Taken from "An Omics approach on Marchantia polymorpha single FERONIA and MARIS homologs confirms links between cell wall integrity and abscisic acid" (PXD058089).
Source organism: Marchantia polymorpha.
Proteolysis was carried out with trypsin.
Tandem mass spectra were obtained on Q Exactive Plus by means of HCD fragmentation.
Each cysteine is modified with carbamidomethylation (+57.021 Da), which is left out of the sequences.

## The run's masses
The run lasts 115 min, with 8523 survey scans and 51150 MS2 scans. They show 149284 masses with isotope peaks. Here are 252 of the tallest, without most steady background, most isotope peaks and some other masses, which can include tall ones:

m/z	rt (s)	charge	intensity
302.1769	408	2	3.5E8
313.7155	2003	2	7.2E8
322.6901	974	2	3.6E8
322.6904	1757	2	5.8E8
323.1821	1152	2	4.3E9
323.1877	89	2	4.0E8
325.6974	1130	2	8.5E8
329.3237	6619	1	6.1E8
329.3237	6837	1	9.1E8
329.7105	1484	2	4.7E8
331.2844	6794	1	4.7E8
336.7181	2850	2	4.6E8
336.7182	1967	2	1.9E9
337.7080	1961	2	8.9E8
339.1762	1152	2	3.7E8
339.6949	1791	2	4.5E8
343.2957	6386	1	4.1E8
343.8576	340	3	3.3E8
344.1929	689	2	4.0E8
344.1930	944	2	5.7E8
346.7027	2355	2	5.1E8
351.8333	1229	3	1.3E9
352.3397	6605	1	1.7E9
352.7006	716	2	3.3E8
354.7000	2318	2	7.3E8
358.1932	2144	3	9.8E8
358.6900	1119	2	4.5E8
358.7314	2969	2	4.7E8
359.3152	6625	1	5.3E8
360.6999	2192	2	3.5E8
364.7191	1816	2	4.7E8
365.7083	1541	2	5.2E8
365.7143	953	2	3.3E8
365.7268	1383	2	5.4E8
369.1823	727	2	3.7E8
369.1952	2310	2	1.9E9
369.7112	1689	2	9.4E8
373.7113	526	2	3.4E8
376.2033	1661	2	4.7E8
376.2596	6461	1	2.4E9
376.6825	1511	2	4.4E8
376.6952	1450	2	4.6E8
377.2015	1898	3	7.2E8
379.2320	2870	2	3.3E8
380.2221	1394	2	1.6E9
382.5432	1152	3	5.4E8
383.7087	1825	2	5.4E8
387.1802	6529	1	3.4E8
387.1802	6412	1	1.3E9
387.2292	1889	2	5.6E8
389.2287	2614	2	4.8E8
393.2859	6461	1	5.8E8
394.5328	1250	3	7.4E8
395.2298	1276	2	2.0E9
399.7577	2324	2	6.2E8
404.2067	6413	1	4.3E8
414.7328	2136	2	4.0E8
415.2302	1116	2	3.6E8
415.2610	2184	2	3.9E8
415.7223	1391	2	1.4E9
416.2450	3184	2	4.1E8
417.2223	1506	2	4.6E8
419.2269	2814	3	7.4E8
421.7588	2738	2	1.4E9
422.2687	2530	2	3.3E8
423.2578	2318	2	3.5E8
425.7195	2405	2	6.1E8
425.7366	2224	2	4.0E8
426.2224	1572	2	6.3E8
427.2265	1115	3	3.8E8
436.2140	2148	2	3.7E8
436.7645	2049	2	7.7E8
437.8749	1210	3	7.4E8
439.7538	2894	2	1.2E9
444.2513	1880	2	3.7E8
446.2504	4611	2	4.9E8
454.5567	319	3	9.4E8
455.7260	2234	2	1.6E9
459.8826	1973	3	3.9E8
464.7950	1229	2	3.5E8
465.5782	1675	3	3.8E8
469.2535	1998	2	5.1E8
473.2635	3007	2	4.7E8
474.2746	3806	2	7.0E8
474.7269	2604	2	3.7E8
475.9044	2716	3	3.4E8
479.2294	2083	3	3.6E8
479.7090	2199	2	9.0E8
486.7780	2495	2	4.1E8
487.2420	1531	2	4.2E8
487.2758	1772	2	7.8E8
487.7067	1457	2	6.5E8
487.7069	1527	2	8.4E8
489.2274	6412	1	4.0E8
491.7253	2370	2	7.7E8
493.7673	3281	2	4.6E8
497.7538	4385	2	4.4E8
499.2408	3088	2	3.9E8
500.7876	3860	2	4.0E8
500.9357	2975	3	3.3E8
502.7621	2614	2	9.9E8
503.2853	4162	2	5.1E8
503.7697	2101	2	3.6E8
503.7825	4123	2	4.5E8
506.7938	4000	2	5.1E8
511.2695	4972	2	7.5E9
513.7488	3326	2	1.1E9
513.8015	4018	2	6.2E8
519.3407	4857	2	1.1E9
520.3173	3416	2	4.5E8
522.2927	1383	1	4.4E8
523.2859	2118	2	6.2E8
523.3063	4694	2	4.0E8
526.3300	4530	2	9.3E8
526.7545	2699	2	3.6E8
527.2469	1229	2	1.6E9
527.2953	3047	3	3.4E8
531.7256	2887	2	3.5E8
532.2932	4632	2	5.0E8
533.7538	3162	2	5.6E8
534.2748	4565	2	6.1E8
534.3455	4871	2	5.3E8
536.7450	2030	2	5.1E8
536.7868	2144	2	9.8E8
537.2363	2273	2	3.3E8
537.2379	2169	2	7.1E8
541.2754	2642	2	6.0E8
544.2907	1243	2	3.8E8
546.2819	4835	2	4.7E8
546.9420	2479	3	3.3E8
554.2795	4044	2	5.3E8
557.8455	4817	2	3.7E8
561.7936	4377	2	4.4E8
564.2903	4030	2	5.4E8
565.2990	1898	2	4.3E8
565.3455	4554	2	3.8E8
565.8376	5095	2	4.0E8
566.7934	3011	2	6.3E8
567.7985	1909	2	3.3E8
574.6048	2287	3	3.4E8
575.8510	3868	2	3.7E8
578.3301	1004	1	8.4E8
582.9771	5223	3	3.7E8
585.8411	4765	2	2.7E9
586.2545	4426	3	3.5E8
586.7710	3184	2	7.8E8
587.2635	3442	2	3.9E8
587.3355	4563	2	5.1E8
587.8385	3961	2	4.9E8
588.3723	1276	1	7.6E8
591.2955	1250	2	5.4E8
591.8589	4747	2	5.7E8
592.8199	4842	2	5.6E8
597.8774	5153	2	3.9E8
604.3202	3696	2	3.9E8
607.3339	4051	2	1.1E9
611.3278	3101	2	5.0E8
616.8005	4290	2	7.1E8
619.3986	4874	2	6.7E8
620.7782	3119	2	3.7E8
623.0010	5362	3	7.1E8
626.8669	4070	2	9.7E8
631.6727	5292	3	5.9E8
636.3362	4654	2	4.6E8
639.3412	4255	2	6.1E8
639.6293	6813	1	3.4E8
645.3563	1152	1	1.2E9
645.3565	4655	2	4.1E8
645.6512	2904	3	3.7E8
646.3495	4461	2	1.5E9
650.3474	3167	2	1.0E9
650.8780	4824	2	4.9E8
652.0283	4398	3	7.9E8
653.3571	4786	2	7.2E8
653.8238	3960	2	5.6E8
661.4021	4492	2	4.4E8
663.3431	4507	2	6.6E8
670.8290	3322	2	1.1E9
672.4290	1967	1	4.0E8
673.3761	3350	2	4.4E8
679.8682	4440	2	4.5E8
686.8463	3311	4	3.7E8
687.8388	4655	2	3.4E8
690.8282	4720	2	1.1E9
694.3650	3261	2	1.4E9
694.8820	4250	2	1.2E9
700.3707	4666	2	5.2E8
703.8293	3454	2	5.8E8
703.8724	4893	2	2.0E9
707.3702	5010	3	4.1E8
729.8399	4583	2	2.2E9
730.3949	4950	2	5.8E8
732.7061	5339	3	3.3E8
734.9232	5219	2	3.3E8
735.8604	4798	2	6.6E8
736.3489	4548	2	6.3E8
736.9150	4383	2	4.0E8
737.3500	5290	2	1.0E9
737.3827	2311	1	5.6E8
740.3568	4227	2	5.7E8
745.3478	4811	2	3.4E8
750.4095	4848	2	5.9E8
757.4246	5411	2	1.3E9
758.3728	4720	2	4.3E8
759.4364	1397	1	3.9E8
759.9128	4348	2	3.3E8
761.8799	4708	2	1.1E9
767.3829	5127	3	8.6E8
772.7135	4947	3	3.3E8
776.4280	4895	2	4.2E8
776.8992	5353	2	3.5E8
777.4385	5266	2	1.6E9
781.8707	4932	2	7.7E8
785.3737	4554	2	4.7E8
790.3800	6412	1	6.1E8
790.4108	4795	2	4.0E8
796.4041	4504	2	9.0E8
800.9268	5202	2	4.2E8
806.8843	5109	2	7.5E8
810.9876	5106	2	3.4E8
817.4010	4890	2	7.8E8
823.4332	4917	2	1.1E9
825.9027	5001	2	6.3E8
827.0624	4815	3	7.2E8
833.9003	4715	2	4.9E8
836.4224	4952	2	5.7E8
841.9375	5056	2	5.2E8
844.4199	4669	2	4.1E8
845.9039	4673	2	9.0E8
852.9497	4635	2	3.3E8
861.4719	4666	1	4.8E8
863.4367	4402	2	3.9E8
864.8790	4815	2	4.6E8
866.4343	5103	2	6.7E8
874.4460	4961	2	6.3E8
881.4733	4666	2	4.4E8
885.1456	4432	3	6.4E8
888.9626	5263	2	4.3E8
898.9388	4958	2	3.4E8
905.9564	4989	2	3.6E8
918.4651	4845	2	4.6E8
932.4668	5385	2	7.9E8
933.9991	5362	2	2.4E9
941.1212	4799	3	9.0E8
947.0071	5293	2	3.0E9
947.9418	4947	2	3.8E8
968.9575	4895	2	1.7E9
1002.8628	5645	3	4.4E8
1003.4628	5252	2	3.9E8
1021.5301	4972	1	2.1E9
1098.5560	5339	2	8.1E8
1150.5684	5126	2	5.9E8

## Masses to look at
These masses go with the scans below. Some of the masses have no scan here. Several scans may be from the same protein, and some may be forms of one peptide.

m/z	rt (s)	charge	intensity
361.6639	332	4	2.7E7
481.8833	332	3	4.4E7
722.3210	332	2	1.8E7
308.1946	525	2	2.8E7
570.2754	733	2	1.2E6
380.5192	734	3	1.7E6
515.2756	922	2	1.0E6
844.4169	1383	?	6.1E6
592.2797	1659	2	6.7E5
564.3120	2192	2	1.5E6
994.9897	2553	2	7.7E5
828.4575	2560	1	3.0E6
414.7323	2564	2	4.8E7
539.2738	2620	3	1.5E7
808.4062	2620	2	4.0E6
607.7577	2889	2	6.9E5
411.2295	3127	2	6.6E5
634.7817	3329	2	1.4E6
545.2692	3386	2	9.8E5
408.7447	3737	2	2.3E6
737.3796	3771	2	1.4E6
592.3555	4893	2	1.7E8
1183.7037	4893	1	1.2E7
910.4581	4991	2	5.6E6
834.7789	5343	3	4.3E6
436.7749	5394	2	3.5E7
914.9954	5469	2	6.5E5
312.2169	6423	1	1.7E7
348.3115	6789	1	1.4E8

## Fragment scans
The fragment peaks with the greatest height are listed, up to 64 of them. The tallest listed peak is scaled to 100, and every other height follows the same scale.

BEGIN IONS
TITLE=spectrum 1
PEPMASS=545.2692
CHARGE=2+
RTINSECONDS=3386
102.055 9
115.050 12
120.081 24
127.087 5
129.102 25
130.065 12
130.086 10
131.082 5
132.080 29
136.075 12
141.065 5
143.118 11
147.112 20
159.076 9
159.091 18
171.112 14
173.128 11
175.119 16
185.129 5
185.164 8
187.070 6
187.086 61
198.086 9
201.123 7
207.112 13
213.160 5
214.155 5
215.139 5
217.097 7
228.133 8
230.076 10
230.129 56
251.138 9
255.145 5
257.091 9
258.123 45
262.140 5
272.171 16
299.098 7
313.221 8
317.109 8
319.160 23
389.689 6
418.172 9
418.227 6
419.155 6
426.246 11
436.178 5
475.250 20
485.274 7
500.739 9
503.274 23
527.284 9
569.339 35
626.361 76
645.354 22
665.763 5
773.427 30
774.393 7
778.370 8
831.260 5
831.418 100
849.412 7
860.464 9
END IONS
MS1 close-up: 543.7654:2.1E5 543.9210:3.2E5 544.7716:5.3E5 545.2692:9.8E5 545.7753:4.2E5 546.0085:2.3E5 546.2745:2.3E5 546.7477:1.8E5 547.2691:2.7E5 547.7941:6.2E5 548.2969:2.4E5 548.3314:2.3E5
Likeliest peptide: GGDSFGPSLPR
Match confidence: 0.99
Not ruled out: -
From: Protein kinase domain-containing protein (AXG93_167s1230, A0A176WQN0)
Identified fragments: b2 at 115.050, F immonium at 120.081, y1 at 175.119, b3 at 230.076, y2-17 at 255.145, y2 at 272.171, b4-18 at 299.098, b4 at 317.109, y5 at 569.339, y6 at 626.361, y7 at 773.427, y8 at 860.464

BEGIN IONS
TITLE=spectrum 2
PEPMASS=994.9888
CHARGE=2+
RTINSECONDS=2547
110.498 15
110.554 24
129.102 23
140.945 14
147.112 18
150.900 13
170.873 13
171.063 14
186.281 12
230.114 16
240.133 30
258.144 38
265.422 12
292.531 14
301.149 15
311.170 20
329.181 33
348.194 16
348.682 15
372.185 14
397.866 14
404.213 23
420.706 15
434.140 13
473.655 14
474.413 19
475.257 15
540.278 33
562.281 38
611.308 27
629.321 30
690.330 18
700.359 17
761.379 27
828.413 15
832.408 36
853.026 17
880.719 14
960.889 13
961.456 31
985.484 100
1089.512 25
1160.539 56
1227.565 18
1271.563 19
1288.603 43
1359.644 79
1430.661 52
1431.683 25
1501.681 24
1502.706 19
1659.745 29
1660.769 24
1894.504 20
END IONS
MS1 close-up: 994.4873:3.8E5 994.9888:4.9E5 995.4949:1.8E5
Likeliest peptide: EKASAAAAQAQEAAQSAQEK at M+1
Match confidence: 0.99
Not ruled out: -
From: Uncharacterized protein (AXG93_773s1690, A0A176WA71)
Identified fragments: y1-18 at 129.102, y1 at 147.112, ASA internal at 230.114, b2-18 at 240.133, b2 at 258.144, ASAA internal at 301.149, b3-18 at 311.170, b3 at 329.181, y3 at 404.213, y4 at 475.257, b6-18 at 540.278, y5 at 562.281, b7-18 at 611.308, b7 at 629.321, y6 at 690.330, b8 at 700.359, y7 at 761.379, b9 at 828.413, y8 at 832.408, y9 at 961.456, parent-18^2 at 985.484, y10 at 1089.512, y11 at 1160.539, y12-17 at 1271.563, y12 at 1288.603, y13 at 1359.644, y14 at 1430.661

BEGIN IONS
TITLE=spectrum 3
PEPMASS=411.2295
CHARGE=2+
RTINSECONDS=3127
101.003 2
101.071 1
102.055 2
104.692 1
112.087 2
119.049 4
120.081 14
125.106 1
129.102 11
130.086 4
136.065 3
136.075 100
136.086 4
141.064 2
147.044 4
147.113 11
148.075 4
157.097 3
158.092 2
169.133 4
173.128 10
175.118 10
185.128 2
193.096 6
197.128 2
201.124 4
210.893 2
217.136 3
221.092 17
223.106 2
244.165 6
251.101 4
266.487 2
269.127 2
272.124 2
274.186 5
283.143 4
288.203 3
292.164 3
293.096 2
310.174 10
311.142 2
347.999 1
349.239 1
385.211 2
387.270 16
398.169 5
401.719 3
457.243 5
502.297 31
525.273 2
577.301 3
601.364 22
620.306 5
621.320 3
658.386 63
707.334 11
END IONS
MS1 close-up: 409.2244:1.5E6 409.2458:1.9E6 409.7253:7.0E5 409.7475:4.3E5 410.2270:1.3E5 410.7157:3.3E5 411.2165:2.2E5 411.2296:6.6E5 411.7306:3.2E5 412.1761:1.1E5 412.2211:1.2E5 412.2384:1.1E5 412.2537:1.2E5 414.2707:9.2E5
Likeliest peptide: YGVDLVR
Match confidence: 0.99
Not ruled out: -
From: Protein kinase domain-containing protein (AXG93_167s1230, A0A176WQN0)
Identified fragments: R-17 immonium at 112.087, GV-28 internal at 129.102, Y immonium at 136.075, GV internal at 157.097, y1-17 at 158.092, y1 at 175.118, a2 at 193.096, b2 at 221.092, GVD internal at 272.124, y2 at 274.186, a3 at 292.164, y3 at 387.270, y4 at 502.297, y5 at 601.364, y6 at 658.386

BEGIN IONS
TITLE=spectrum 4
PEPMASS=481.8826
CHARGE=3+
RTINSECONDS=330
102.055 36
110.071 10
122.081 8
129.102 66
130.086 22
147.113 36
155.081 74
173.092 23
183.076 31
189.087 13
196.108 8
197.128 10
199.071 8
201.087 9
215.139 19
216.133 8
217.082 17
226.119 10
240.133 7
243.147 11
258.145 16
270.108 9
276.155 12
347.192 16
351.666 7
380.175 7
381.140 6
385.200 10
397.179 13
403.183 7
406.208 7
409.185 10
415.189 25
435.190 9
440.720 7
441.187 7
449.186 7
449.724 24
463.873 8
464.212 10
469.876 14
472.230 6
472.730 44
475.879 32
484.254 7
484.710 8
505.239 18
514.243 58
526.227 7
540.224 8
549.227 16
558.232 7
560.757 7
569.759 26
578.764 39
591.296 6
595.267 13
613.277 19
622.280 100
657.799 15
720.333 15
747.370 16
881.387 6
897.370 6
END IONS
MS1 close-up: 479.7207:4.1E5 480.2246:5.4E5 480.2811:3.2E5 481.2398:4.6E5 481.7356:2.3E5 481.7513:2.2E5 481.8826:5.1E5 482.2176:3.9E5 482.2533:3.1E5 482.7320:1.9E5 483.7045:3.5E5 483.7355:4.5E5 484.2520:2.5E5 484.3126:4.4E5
Likeliest peptide: EASEEEREHAEK
Match confidence: 0.99
Not ruled out: -
From: Ferritin (AXG93_4019s1050, A0A176WMX0)
Identified fragments: a1 at 102.055, H immonium at 110.071, y1-18 at 129.102, y1-17 at 130.086, y1 at 147.113, a2 at 173.092, b2-18 at 183.076, SE-28 internal at 189.087, SE-18 internal at 199.071, b2 at 201.087, SE internal at 217.082, y2-18 at 258.145, b3-18 at 270.108, y2 at 276.155, y3 at 347.192, y6^2 at 385.200, y10^3 at 415.189, y7-18^2 at 440.720, y7^2 at 449.724, parent-18^3 at 475.879, y4 at 484.254, y8-18^2 at 505.239, y8^2 at 514.243, b9-18^2 at 540.224, b9^2 at 549.227, y9-18^2 at 569.759, y9^2 at 578.764, y10-18^2 at 613.277, y10^2 at 622.280, y11^2 at 657.799

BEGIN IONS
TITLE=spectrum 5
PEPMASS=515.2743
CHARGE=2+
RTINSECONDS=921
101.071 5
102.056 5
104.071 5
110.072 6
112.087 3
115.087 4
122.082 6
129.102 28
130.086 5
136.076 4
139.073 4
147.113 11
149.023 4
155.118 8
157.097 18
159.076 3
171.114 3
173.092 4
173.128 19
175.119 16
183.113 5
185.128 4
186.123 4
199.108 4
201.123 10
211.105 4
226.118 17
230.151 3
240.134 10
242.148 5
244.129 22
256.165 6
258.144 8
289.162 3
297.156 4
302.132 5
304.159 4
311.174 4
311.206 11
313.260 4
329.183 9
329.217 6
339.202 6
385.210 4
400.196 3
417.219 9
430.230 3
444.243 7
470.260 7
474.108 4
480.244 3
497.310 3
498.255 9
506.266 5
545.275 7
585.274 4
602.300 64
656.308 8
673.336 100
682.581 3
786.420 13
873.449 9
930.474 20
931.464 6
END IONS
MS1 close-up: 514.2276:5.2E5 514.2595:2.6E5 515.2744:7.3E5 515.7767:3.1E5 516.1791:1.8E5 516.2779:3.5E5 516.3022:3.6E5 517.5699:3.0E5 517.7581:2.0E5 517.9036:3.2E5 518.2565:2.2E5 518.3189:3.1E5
Likeliest peptide: VGSIAGQQNR
Match confidence: 0.99
Not ruled out: -
From: Protein kinase domain-containing protein (AXG93_167s1230, A0A176WQN0)
Identified fragments: Q immonium at 101.071, R-17 immonium at 112.087, a2 at 129.102, b2 at 157.097, SI-28 internal at 173.128, y1 at 175.119, SI-18 internal at 183.113, IA internal at 185.128, SI internal at 201.123, b3-18 at 226.118, GSI-18 internal at 240.134, IAG internal at 242.148, b3 at 244.129, GSI internal at 258.144, y2 at 289.162, GSIA internal at 329.183, b4-18 at 339.202, y3-17 at 400.196, y3 at 417.219, parent-18^2 at 506.266, y4 at 545.275, y5-17 at 585.274, y5 at 602.300, y6-17 at 656.308, y6 at 673.336, y7 at 786.420, y8 at 873.449, y9 at 930.474

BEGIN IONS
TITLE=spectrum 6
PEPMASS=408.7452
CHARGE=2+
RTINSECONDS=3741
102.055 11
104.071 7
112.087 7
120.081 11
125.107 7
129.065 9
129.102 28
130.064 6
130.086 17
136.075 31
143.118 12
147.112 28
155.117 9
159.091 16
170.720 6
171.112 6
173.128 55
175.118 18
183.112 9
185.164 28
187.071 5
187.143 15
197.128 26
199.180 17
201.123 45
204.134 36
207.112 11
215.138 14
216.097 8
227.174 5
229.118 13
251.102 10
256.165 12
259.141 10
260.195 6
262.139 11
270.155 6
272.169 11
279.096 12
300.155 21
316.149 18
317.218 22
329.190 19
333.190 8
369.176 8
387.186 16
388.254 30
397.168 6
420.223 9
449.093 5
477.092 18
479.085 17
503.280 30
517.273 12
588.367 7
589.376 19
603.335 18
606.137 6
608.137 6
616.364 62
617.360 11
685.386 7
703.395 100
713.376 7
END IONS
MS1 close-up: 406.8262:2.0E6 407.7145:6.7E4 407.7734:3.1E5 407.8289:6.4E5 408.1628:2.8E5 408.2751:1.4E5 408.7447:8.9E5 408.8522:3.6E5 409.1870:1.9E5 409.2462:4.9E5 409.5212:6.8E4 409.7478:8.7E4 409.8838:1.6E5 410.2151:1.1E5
Likeliest peptide: LSLDALGK
Match confidence: 0.99
Not ruled out: -
From: Mediator of RNA polymerase II transcription subunit 16 (AXG93_1587s1050, A0A176WPW7)
Identified fragments: y1-18 at 129.102, y1-17 at 130.086, LG-28 internal at 143.118, y1 at 147.112, LG internal at 171.112, a2 at 173.128, b2-18 at 183.112, DA internal at 187.071, b2 at 201.123, y2 at 204.134, LD internal at 229.118, LDA internal at 300.155, SLD internal at 316.149, y3 at 317.218, SLDA internal at 387.186, y4 at 388.254, y5 at 503.280, y6 at 616.364, y7-18 at 685.386, y7 at 703.395

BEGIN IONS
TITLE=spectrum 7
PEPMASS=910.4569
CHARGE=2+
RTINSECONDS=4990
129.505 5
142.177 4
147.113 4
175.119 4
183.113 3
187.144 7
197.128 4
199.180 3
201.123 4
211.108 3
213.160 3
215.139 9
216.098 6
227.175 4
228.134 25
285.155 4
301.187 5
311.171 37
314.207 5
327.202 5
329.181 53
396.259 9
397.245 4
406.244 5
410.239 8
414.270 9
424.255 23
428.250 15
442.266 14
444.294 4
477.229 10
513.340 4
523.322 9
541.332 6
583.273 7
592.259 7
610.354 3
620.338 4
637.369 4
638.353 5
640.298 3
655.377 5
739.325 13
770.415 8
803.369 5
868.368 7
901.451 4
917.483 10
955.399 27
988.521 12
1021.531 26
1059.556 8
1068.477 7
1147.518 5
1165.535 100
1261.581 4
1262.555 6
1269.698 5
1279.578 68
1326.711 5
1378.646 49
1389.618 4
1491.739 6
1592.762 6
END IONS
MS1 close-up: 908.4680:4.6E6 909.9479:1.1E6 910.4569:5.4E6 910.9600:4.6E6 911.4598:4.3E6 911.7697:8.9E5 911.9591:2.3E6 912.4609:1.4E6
Likeliest peptide: LNTIVNPISEFDNSEK
Match confidence: 0.99
Not ruled out: -
From: Ferritin (AXG93_4019s1050, A0A176WMX0)
Identified fragments: y1 at 147.113, IS-18 internal at 183.113, TI-28 internal at 187.144, TI-18 internal at 197.128, IS internal at 201.123, b2-17 at 211.108, IV internal at 213.160, TI internal at 215.139, NT internal at 216.098, b2 at 228.134, a3 at 301.187, b3-18 at 311.171, TIV internal at 314.207, IVN internal at 327.202, b3 at 329.181, a4 at 414.270, b4-18 at 424.255, NTIV internal at 428.250, b4 at 442.266, y4 at 477.229, a5 at 513.340, b5-18 at 523.322, b5 at 541.332, y10^2 at 583.273, y5 at 592.259, b6-18 at 637.369, b6-17 at 638.353, y11^2 at 640.298, b6 at 655.377, y6 at 739.325, y7 at 868.368, parent-18^2 at 901.451, y8 at 955.399, y9 at 1068.477, y10-18 at 1147.518, y10 at 1165.535, y11-17 at 1262.555, y11 at 1279.578, y12 at 1378.646, y13 at 1491.739
Further peaks fit a co-eluting peptide: SGM(ox)SDGPLAAFGGPDGVIR, charge 2, m/z 910.43; its peaks: y1 at 175.119, y4 at 444.294, y8 at 770.415, y9 at 917.483, y10 at 988.521, y11 at 1059.556, y13 at 1269.698, y14 at 1326.711

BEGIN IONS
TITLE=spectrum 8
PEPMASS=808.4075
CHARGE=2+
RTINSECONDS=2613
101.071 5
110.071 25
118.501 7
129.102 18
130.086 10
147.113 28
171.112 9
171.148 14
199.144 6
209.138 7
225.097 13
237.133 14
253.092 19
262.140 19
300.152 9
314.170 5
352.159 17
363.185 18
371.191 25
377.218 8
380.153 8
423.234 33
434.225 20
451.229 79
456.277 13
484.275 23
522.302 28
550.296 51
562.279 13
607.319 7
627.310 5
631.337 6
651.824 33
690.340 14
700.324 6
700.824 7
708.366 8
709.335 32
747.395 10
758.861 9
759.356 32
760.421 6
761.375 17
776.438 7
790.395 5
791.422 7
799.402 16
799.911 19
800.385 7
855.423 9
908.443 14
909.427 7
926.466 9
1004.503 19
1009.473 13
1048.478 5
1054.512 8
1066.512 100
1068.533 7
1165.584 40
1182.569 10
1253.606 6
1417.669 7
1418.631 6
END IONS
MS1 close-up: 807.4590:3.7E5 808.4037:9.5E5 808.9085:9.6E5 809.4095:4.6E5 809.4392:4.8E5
Likeliest peptide: VVDHVGTFAQQATDK
Match confidence: 0.99
Not ruled out: -
From: Uncharacterized protein (AXG93_773s1690, A0A176WA71)
Identified fragments: Q immonium at 101.071, H immonium at 110.071, y1-18 at 129.102, y1-17 at 130.086, y1 at 147.113, a2 at 171.148, b2 at 199.144, HV-28 internal at 209.138, DH-28 internal at 225.097, HV internal at 237.133, DH internal at 253.092, y2 at 262.140, b3 at 314.170, VDH internal at 352.159, y3 at 363.185, a4 at 423.234, y4 at 434.225, b4 at 451.229, a5 at 522.302, b5 at 550.296, y5 at 562.279, b6 at 607.319, b12^2 at 627.310, y12^2 at 651.824, y6 at 690.340, y13-18^2 at 700.324, y13-17^2 at 700.824, b7 at 708.366, y13^2 at 709.335, y14^2 at 758.861, y7 at 761.375, parent-18^2 at 799.402, b8 at 855.423, y8 at 908.443, b9 at 926.466, b10 at 1054.512, y10 at 1066.512, y11 at 1165.584, b11 at 1182.569, b12 at 1253.606, y13 at 1417.669

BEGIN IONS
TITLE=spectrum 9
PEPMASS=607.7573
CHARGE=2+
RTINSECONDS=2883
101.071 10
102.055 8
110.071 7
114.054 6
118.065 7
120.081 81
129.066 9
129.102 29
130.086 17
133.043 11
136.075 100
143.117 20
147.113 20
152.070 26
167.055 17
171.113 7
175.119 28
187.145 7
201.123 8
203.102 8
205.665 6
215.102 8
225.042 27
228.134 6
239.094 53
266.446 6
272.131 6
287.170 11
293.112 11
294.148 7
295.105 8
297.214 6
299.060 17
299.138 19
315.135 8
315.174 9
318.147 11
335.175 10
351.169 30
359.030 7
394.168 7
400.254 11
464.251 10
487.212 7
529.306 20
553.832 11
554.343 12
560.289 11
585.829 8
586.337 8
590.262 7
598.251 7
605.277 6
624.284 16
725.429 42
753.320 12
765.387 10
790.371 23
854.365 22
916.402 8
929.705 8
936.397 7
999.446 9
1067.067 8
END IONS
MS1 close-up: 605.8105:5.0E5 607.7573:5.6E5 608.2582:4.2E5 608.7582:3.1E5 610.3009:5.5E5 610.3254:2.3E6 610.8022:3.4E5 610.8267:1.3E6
Likeliest peptide: no confident match

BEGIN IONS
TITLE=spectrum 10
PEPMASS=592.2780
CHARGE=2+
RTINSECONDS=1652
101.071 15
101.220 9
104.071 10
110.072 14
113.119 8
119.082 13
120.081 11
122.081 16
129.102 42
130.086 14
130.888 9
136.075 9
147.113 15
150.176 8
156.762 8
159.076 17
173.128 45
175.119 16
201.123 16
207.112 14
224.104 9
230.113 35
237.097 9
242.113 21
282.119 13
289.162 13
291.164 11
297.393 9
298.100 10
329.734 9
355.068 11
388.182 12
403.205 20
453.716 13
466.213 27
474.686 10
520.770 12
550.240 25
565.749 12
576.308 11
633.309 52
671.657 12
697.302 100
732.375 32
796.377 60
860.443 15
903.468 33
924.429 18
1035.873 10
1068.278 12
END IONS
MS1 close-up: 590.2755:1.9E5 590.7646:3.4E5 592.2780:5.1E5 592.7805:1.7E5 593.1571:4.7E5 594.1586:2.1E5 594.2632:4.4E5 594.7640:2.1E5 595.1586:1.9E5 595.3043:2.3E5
Likeliest peptide: GTTQVFM(ox)NNR
Match confidence: 0.99
Not ruled out: -
From: Uncharacterized protein (AXG93_3384s1030, A0A176WEW8)
Identified fragments: Q immonium at 101.071, F immonium at 120.081, b2 at 159.076, y1 at 175.119, b3-18 at 242.113, y2 at 289.162, b4 at 388.182, y3 at 403.205, y4 at 550.240, y5-64 at 633.309, y5 at 697.302, y6-64 at 732.375, y6 at 796.377, y7-64 at 860.443, y7 at 924.429

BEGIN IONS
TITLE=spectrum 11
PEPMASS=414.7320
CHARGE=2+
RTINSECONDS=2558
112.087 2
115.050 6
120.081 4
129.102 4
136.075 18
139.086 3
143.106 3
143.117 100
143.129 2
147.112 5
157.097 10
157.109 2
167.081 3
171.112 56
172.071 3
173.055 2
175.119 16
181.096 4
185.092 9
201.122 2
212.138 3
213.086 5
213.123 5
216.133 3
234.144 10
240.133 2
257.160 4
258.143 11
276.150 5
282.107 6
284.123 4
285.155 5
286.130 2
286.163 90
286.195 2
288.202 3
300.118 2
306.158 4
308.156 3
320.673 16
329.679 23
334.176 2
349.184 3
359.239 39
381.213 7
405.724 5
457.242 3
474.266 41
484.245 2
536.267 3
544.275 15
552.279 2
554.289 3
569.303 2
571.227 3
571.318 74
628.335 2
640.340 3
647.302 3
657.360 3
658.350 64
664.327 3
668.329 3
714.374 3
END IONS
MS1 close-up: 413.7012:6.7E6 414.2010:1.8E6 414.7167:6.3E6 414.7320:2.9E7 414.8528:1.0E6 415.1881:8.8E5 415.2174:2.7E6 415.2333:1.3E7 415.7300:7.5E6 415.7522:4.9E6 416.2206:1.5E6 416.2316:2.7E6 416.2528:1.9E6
Likeliest peptide: GLSPDALR
Match confidence: 0.99
Not ruled out: -
From: Uncharacterized protein (AXG93_773s1690, A0A176WA71)
Identified fragments: R-17 immonium at 112.087, a2 at 143.117, SP-28 internal at 157.097, y1-18 at 157.109, SP-18 internal at 167.081, b2 at 171.112, y1 at 175.119, SP internal at 185.092, LS internal at 201.122, PD internal at 213.086, b3-18 at 240.133, b3 at 258.143, SPD-18 internal at 282.107, PDA internal at 284.123, y5^2 at 286.163, y2 at 288.202, SPD internal at 300.118, y6-18^2 at 320.673, y6^2 at 329.679, y3 at 359.239, parent-18^2 at 405.724, y4-17 at 457.242, y4 at 474.266, y5-17 at 554.289, y5 at 571.318, y6-18 at 640.340, y6 at 658.350
Further peaks fit a co-eluting peptide: GGGLYFSK, charge 2, m/z 414.72; its peaks: b2 at 115.050, y1 at 147.112, b3 at 172.071, y2 at 234.144, b4 at 285.155, y3 at 381.213, y4 at 544.275, y5 at 657.360

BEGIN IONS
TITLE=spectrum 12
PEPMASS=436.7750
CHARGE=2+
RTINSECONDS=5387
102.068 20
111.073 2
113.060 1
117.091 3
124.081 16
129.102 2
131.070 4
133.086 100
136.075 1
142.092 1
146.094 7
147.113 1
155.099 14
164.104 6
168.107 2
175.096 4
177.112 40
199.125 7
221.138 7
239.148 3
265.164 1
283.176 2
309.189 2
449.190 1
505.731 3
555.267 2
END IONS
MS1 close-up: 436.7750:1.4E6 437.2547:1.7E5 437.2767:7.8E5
Likeliest peptide: none found

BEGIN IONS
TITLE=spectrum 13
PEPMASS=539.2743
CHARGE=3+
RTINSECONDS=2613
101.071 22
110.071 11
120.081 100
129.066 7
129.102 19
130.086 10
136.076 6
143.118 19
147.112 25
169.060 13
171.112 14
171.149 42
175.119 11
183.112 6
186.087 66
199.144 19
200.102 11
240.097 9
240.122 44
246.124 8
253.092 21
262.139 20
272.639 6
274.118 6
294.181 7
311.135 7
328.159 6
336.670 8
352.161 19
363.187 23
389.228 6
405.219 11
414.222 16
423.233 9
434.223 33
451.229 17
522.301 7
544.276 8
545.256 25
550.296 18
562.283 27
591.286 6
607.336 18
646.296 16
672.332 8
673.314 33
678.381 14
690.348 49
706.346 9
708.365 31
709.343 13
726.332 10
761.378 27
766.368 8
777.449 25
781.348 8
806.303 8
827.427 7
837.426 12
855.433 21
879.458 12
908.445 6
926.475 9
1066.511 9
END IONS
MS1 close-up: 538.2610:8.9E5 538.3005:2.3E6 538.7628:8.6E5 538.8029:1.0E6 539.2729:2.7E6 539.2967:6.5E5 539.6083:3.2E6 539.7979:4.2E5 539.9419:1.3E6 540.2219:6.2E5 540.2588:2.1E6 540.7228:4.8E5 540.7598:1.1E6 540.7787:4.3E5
Same neutral mass as scan 8, at another charge and at about the same time. Recurring here: scan 8's y2, y3, y4, y5, y7, y8, y10 and y13^2.
Likeliest peptide: VVDHVGTFAQQATDK
Match confidence: 0.99
Not ruled out: -
From: Uncharacterized protein (AXG93_773s1690, A0A176WA71)
Identified fragments: Q immonium at 101.071, H immonium at 110.071, F immonium at 120.081, y1-18 at 129.102, y1-17 at 130.086, y1 at 147.112, a2 at 171.149, b2 at 199.144, AQ internal at 200.102, DH internal at 253.092, y2 at 262.139, y5-18^2 at 272.639, AQQ internal at 328.159, y6-18^2 at 336.670, VDH internal at 352.161, y3 at 363.187, a4 at 423.233, y4 at 434.223, b4 at 451.229, a5 at 522.301, y5-18 at 544.276, y5-17 at 545.256, b5 at 550.296, y5 at 562.283, y6-18 at 672.332, y6-17 at 673.314, b7 at 708.365, y13^2 at 709.343, y7 at 761.378, b8-18 at 837.426, b8 at 855.433, y8 at 908.445, b9 at 926.475, y10 at 1066.511

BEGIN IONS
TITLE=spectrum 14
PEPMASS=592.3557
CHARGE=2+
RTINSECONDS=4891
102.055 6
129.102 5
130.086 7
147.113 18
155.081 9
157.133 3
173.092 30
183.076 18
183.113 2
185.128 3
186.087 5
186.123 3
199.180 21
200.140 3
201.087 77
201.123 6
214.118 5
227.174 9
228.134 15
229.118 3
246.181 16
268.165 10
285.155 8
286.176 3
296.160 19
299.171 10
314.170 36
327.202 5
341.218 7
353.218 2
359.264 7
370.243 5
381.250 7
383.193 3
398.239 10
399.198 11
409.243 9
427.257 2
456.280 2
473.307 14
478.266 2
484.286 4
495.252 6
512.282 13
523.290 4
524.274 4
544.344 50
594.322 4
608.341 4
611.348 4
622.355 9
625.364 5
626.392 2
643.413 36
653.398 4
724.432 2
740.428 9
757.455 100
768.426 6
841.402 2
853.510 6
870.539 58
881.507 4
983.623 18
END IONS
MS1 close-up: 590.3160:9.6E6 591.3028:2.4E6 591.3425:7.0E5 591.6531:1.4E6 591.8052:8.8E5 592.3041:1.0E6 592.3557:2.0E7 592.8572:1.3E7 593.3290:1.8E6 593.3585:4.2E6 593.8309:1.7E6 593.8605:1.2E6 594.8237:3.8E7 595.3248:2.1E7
Likeliest peptide: EALLNVANIVK
Match confidence: 0.99
Not ruled out: -
From: Uncharacterized protein (AXG93_773s1690, A0A176WA71)
Identified fragments: a1 at 102.055, y1-18 at 129.102, y1-17 at 130.086, y1 at 147.113, AL-28 internal at 157.133, a2 at 173.092, b2-18 at 183.076, AL internal at 185.128, AN internal at 186.087, NV-28 internal at 186.123, LL-28 internal at 199.180, LN-28 internal at 200.140, b2 at 201.087, NV internal at 214.118, LL internal at 227.174, LN internal at 228.134, y2 at 246.181, NVA internal at 285.155, a3 at 286.176, b3-18 at 296.160, ANI internal at 299.171, b3 at 314.170, LNV internal at 327.202, LLN internal at 341.218, y3 at 359.264, LNVA internal at 398.239, NVAN internal at 399.198, b4-18 at 409.243, b4 at 427.257, y4-17 at 456.280, y4 at 473.307, b5-18 at 523.290, b5-17 at 524.274, y5 at 544.344, b6-18 at 622.355, y6-17 at 626.392, y6 at 643.413, y7-17 at 740.428, y7 at 757.455, y8-17 at 853.510, y8 at 870.539, y9 at 983.623

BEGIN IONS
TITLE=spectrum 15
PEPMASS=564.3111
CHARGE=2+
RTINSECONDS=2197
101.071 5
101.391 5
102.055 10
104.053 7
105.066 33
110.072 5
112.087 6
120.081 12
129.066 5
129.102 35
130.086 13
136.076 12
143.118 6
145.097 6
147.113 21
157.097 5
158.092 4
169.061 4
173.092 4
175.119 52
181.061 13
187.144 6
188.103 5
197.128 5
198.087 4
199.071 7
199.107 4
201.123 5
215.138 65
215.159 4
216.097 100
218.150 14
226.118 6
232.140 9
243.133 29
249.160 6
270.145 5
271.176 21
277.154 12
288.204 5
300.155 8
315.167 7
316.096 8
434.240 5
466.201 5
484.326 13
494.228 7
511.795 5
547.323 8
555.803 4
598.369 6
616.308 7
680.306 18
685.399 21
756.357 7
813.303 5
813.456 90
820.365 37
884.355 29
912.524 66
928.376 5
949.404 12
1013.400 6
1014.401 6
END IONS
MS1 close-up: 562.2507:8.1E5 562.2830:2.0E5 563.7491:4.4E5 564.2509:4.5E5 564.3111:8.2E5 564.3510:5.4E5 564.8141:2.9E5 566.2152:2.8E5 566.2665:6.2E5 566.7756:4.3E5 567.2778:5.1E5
Likeliest peptide: SQVGASNPVIR
Match confidence: 0.99
Not ruled out: -
From: Mediator of RNA polymerase II transcription subunit 16 (AXG93_1587s1050, A0A176WPW7)
Identified fragments: Q immonium at 101.071, R-17 immonium at 112.087, GA internal at 129.066, VG-28 internal at 129.102, VG internal at 157.097, y1-17 at 158.092, y1 at 175.119, a2 at 188.103, PV internal at 197.128, b2-18 at 198.087, b2-17 at 199.071, b2 at 216.097, y2-17 at 271.176, y2 at 288.204, b3 at 315.167, y4 at 484.326, y10-18^2 at 511.795, parent-17^2 at 555.803, y5 at 598.369, y6 at 685.399, y8 at 813.456, y9 at 912.524

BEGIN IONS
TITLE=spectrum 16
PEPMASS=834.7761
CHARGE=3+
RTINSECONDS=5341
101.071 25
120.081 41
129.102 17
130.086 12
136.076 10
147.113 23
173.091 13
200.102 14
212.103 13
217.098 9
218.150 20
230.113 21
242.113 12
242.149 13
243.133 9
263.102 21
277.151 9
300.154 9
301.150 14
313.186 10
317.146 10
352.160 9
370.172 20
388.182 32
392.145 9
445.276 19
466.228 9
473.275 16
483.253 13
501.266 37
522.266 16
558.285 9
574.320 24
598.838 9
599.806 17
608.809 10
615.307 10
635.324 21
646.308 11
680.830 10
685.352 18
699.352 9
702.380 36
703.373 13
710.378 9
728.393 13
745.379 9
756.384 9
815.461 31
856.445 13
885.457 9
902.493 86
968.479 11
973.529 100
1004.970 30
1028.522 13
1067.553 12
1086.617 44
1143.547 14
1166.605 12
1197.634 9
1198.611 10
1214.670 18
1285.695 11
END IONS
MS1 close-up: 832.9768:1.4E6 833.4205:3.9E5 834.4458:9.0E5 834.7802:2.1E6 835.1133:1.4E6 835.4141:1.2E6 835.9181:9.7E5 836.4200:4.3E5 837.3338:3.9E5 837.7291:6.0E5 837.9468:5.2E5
Likeliest peptide: ASTQIGGLQSTATAQLASLQENLAK at M+1
Match confidence: 0.99
Not ruled out: -
From: Uncharacterized protein (AXG93_773s1690, A0A176WA71)
Identified fragments: Q immonium at 101.071, y1-18 at 129.102, y1-17 at 130.086, y1 at 147.113, TA internal at 173.091, AQ internal at 200.102, TQ-18 internal at 212.103, y2 at 218.150, TQ internal at 230.113, b3-18 at 242.113, QI internal at 242.149, TAQ internal at 301.150, AQL internal at 313.186, STQ internal at 317.146, b4-18 at 370.172, b4 at 388.182, y4 at 445.276, b5-18 at 483.253, b5 at 501.266, b6 at 558.285, y5 at 574.320, y11-18^2 at 598.838, b7 at 615.307, y6-17 at 685.352, y6 at 702.380, b8-18 at 710.378, b8 at 728.393, y7 at 815.461, b9 at 856.445, y8-17 at 885.457, y8 at 902.493, y9 at 973.529, y10 at 1086.617, y11-17 at 1197.634, b13-18 at 1198.611, y11 at 1214.670, y12 at 1285.695

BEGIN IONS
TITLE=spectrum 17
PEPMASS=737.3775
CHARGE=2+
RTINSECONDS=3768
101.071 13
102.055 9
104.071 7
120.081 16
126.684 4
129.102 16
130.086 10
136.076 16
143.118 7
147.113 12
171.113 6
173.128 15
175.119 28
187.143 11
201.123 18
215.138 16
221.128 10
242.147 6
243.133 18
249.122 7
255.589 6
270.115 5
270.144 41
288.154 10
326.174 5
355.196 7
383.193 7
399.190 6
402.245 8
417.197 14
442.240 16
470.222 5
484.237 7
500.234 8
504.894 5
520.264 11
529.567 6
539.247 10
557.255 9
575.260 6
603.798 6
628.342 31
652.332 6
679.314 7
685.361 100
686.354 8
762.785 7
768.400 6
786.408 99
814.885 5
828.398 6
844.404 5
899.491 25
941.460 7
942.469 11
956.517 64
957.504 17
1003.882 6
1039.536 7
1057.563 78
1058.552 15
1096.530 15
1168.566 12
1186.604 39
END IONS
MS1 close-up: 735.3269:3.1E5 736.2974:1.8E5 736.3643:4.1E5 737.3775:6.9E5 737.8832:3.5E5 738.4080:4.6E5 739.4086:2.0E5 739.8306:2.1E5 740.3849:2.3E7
Likeliest peptide: SSIETGLTGPENIR
Match confidence: 0.99
Not ruled out: -
From: DUF676 domain-containing protein (Mp_4g20490, A0AAF6BBZ5)
Identified fragments: E immonium at 102.055, GL-28 internal at 143.118, GL internal at 171.113, SI-28 internal at 173.128, y1 at 175.119, LT-28 internal at 187.143, SI internal at 201.123, LT internal at 215.138, IE internal at 243.133, b3-18 at 270.144, b3 at 288.154, b4-18 at 399.190, y3 at 402.245, b4 at 417.197, b5-18 at 500.234, b6-18 at 557.255, b6 at 575.260, y5 at 628.342, y6 at 685.361, y7-18 at 768.400, y7 at 786.408, y8 at 899.491, y9 at 956.517, y10 at 1057.563, y11 at 1186.604

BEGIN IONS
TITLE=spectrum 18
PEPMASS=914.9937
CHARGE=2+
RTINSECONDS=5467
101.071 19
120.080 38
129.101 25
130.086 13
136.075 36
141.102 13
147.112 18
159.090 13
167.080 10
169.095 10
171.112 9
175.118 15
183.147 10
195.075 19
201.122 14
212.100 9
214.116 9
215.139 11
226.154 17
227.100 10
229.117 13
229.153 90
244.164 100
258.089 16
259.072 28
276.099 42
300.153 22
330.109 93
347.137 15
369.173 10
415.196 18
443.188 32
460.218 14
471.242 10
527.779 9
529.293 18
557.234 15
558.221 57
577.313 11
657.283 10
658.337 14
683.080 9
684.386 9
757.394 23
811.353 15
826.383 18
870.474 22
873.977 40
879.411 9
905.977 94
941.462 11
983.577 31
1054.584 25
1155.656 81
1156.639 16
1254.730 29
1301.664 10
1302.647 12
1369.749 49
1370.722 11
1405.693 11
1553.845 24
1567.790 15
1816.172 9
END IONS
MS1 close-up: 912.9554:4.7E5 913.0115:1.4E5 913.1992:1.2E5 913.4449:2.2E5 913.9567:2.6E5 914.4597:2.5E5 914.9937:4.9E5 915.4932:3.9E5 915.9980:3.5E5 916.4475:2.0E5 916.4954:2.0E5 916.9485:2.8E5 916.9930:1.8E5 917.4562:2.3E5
Likeliest peptide: QM(ox)ALDVTALLVEEGVPK
Match confidence: 0.99
Not ruled out: -
From: FAD-binding FR-type domain-containing protein (AXG93_3271s1280, A0A176VQE3)
Identified fragments: a1 at 101.071, y1-18 at 129.101, y1-17 at 130.086, y1 at 147.112, VT internal at 201.122, b2-64 at 212.100, y2-18 at 226.154, LD internal at 229.117, y2 at 244.164, b2-18 at 258.089, b2-17 at 259.072, b2 at 276.099, ALD internal at 300.153, b3-17 at 330.109, b3 at 347.137, b4 at 460.218, LVEE internal at 471.242, y5 at 529.293, b5-18 at 557.234, b5-17 at 558.221, b6-17 at 657.283, y6 at 658.337, parent-18^2 at 905.977, b9-18 at 941.462, y9 at 983.577, y11 at 1155.656, y12 at 1254.730, y13 at 1369.749, b15-18 at 1567.790

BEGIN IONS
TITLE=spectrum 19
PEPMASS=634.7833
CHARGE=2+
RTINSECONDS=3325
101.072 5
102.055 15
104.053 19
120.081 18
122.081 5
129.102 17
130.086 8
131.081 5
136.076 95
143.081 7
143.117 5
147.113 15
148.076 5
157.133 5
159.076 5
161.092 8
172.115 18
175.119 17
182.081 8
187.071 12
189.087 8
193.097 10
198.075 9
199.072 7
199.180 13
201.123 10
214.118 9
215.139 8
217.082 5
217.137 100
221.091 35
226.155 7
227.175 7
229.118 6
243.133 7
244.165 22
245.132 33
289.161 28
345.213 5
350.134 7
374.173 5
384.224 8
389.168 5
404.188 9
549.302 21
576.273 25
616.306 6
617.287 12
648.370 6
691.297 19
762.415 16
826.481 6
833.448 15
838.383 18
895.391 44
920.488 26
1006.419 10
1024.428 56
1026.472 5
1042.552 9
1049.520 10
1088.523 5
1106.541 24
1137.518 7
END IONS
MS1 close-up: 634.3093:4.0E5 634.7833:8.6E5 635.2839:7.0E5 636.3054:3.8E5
Likeliest peptide: MLEGFDTADNR
Match confidence: 0.99
Not ruled out: -
From: Mediator of RNA polymerase II transcription subunit 16 (AXG93_1587s1050, A0A176WPW7)
Identified fragments: E immonium at 102.055, M immonium at 104.053, F immonium at 120.081, EG-28 internal at 159.076, y1 at 175.119, EG internal at 187.071, DT-28 internal at 189.087, DT-18 internal at 199.072, LE-28 internal at 215.139, DT internal at 217.082, a2 at 217.137, LE internal at 243.133, b2 at 245.132, y2 at 289.161, b3 at 374.173, y3 at 404.188, y5 at 576.273, y6 at 691.297, y8 at 895.391, y9-18 at 1006.419, y9 at 1024.428, y10 at 1137.518

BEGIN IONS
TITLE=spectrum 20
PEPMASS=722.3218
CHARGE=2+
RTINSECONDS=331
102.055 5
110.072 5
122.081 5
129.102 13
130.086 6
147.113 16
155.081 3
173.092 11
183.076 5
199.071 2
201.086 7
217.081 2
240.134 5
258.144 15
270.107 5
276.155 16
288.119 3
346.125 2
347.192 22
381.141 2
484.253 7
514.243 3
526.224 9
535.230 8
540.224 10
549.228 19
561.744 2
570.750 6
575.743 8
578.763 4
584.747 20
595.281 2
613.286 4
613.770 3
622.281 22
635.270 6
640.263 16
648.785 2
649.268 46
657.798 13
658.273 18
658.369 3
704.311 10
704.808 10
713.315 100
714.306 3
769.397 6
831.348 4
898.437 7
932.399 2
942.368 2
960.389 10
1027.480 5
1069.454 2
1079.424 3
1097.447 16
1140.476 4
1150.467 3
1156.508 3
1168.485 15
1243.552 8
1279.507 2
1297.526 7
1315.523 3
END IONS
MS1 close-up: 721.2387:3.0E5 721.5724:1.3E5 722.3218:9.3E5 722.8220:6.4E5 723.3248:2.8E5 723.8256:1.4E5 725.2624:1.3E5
Same neutral mass as scan 4, in a different charge state and at about the same time. Recurring here: that scan's y1, y2, y3, y4, y8^2, y9^2, y10^2 and y11^2.
Likeliest peptide: EASEEEREHAEK
Match confidence: 0.99
Not ruled out: -
From: Ferritin (AXG93_4019s1050, A0A176WMX0)
Identified fragments: a1 at 102.055, H immonium at 110.072, y1-18 at 129.102, y1-17 at 130.086, y1 at 147.113, a2 at 173.092, b2-18 at 183.076, SE-18 internal at 199.071, b2 at 201.086, SE internal at 217.081, y2-18 at 258.144, b3-18 at 270.107, y2 at 276.155, b3 at 288.119, SEE internal at 346.125, y3 at 347.192, y4 at 484.253, y8^2 at 514.243, b9-18^2 at 540.224, b9^2 at 549.228, b10-18^2 at 575.743, y9^2 at 578.763, b10^2 at 584.747, y5-18 at 595.281, y10-17^2 at 613.770, y10^2 at 622.281, b11-18^2 at 640.263, b11^2 at 649.268, y11^2 at 657.798, parent-18^2 at 713.315, y6 at 769.397, b7 at 831.348, y7 at 898.437, a8 at 932.399, b8 at 960.389, y8 at 1027.480, a9 at 1069.454, b9 at 1097.447, b10-18 at 1150.467, b10 at 1168.485, y10 at 1243.552, b11-18 at 1279.507, b11 at 1297.526

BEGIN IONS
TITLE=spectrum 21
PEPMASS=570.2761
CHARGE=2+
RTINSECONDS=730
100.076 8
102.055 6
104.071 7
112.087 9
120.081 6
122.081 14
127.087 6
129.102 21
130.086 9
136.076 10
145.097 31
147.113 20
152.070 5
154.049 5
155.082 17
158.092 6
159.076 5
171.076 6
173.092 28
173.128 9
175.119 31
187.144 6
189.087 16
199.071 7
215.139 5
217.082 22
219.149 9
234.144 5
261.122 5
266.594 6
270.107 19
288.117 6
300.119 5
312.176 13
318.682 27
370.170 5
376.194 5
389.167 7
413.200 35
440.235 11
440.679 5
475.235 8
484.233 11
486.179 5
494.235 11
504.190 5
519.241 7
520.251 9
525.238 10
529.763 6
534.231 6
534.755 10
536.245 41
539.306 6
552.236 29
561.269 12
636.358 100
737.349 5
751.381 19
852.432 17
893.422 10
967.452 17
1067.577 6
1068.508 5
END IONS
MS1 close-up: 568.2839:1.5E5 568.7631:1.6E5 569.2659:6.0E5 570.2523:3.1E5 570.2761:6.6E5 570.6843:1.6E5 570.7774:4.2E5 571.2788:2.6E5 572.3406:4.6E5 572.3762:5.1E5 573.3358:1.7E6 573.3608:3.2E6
Likeliest peptide: ATDTDPVQHR
Match confidence: 0.99
Not ruled out: -
From: PI3K/PI4K catalytic domain-containing protein (AXG93_4620s1290, A0A176VYP3)
Identified fragments: R-17 immonium at 112.087, a2 at 145.097, b2-18 at 155.082, y1-17 at 158.092, b2 at 173.092, y1 at 175.119, TD-28 internal at 189.087, TD-18 internal at 199.071, TD internal at 217.082, b3-18 at 270.107, b3 at 288.117, y2 at 312.176, y5^2 at 318.682, y6^2 at 376.194, b4 at 389.167, TDPV internal at 413.200, y3 at 440.235, y8-18^2 at 475.235, y8^2 at 484.233, b5-18 at 486.179, b5 at 504.190, y9^2 at 534.755, y4 at 539.306, parent-18^2 at 561.269, y5 at 636.358, y6 at 751.381, y7 at 852.432, y8 at 967.452, y9 at 1068.508

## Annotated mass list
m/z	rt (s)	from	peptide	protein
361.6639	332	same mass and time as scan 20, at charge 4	EASEEEREHAEK	Ferritin (A0A176WMX0)
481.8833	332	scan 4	EASEEEREHAEK	Ferritin (A0A176WMX0)
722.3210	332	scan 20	EASEEEREHAEK	Ferritin (A0A176WMX0)
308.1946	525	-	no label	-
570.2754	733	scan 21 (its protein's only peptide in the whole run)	ATDTDPVQHR	PI3K/PI4K catalytic domain-containing protein (A0A176VYP3) (rests on one peptide)
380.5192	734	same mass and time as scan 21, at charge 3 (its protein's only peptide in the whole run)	ATDTDPVQHR	PI3K/PI4K catalytic domain-containing protein (A0A176VYP3) (rests on one peptide)
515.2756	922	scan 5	VGSIAGQQNR	Protein kinase domain-containing protein (A0A176WQN0)
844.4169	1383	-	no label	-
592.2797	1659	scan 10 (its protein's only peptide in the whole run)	GTTQVFM(ox)NNR	Uncharacterized protein (A0A176WEW8) (rests on one peptide)
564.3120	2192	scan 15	SQVGASNPVIR	Mediator of RNA polymerase II transcription subunit 16 (A0A176WPW7)
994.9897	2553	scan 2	EKASAAAAQAQEAAQSAQEK at M+1	Uncharacterized protein (A0A176WA71)
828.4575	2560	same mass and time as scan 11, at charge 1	GLSPDALR	Uncharacterized protein (A0A176WA71)
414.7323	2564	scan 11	GLSPDALR	Uncharacterized protein (A0A176WA71)
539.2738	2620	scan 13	VVDHVGTFAQQATDK	Uncharacterized protein (A0A176WA71)
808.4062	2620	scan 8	VVDHVGTFAQQATDK	Uncharacterized protein (A0A176WA71)
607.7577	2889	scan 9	no label	-
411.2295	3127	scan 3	YGVDLVR	Protein kinase domain-containing protein (A0A176WQN0)
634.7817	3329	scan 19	MLEGFDTADNR	Mediator of RNA polymerase II transcription subunit 16 (A0A176WPW7)
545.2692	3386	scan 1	GGDSFGPSLPR	Protein kinase domain-containing protein (A0A176WQN0)
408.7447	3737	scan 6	LSLDALGK	Mediator of RNA polymerase II transcription subunit 16 (A0A176WPW7)
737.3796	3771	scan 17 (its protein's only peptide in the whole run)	SSIETGLTGPENIR	DUF676 domain-containing protein (A0AAF6BBZ5) (rests on one peptide)
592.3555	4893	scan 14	EALLNVANIVK	Uncharacterized protein (A0A176WA71)
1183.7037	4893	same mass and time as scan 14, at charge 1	EALLNVANIVK	Uncharacterized protein (A0A176WA71)
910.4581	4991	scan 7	LNTIVNPISEFDNSEK	Ferritin (A0A176WMX0)
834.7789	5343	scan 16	ASTQIGGLQSTATAQLASLQENLAK at M+1	Uncharacterized protein (A0A176WA71)
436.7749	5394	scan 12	no label	-
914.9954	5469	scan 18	QM(ox)ALDVTALLVEEGVPK	FAD-binding FR-type domain-containing protein (A0A176VQE3)
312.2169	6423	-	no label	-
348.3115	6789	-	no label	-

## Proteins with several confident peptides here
- Scans 1, 3 and 5: 3 peptides of Protein kinase domain-containing protein (AXG93_167s1230, A0A176WQN0). These scans cover residues 94-103, 107-117 and 263-269 of its 782 residues.
- Scans 2, 8, 11, 13, 14 and 16: 5 peptides of Uncharacterized protein (AXG93_773s1690, A0A176WA71). These scans cover residues 45-55, 72-111, 180-187 and 217-236 of its 310 residues.
- Scans 4, 7 and 20: 2 peptides of Ferritin (AXG93_4019s1050, A0A176WMX0). These scans cover residues 137-148 and 162-177 of its 261 residues.
- Scans 6, 15 and 19: 3 peptides of Mediator of RNA polymerase II transcription subunit 16 (AXG93_1587s1050, A0A176WPW7). These scans cover residues 646-656, 666-673 and 978-988 of its 1251 residues.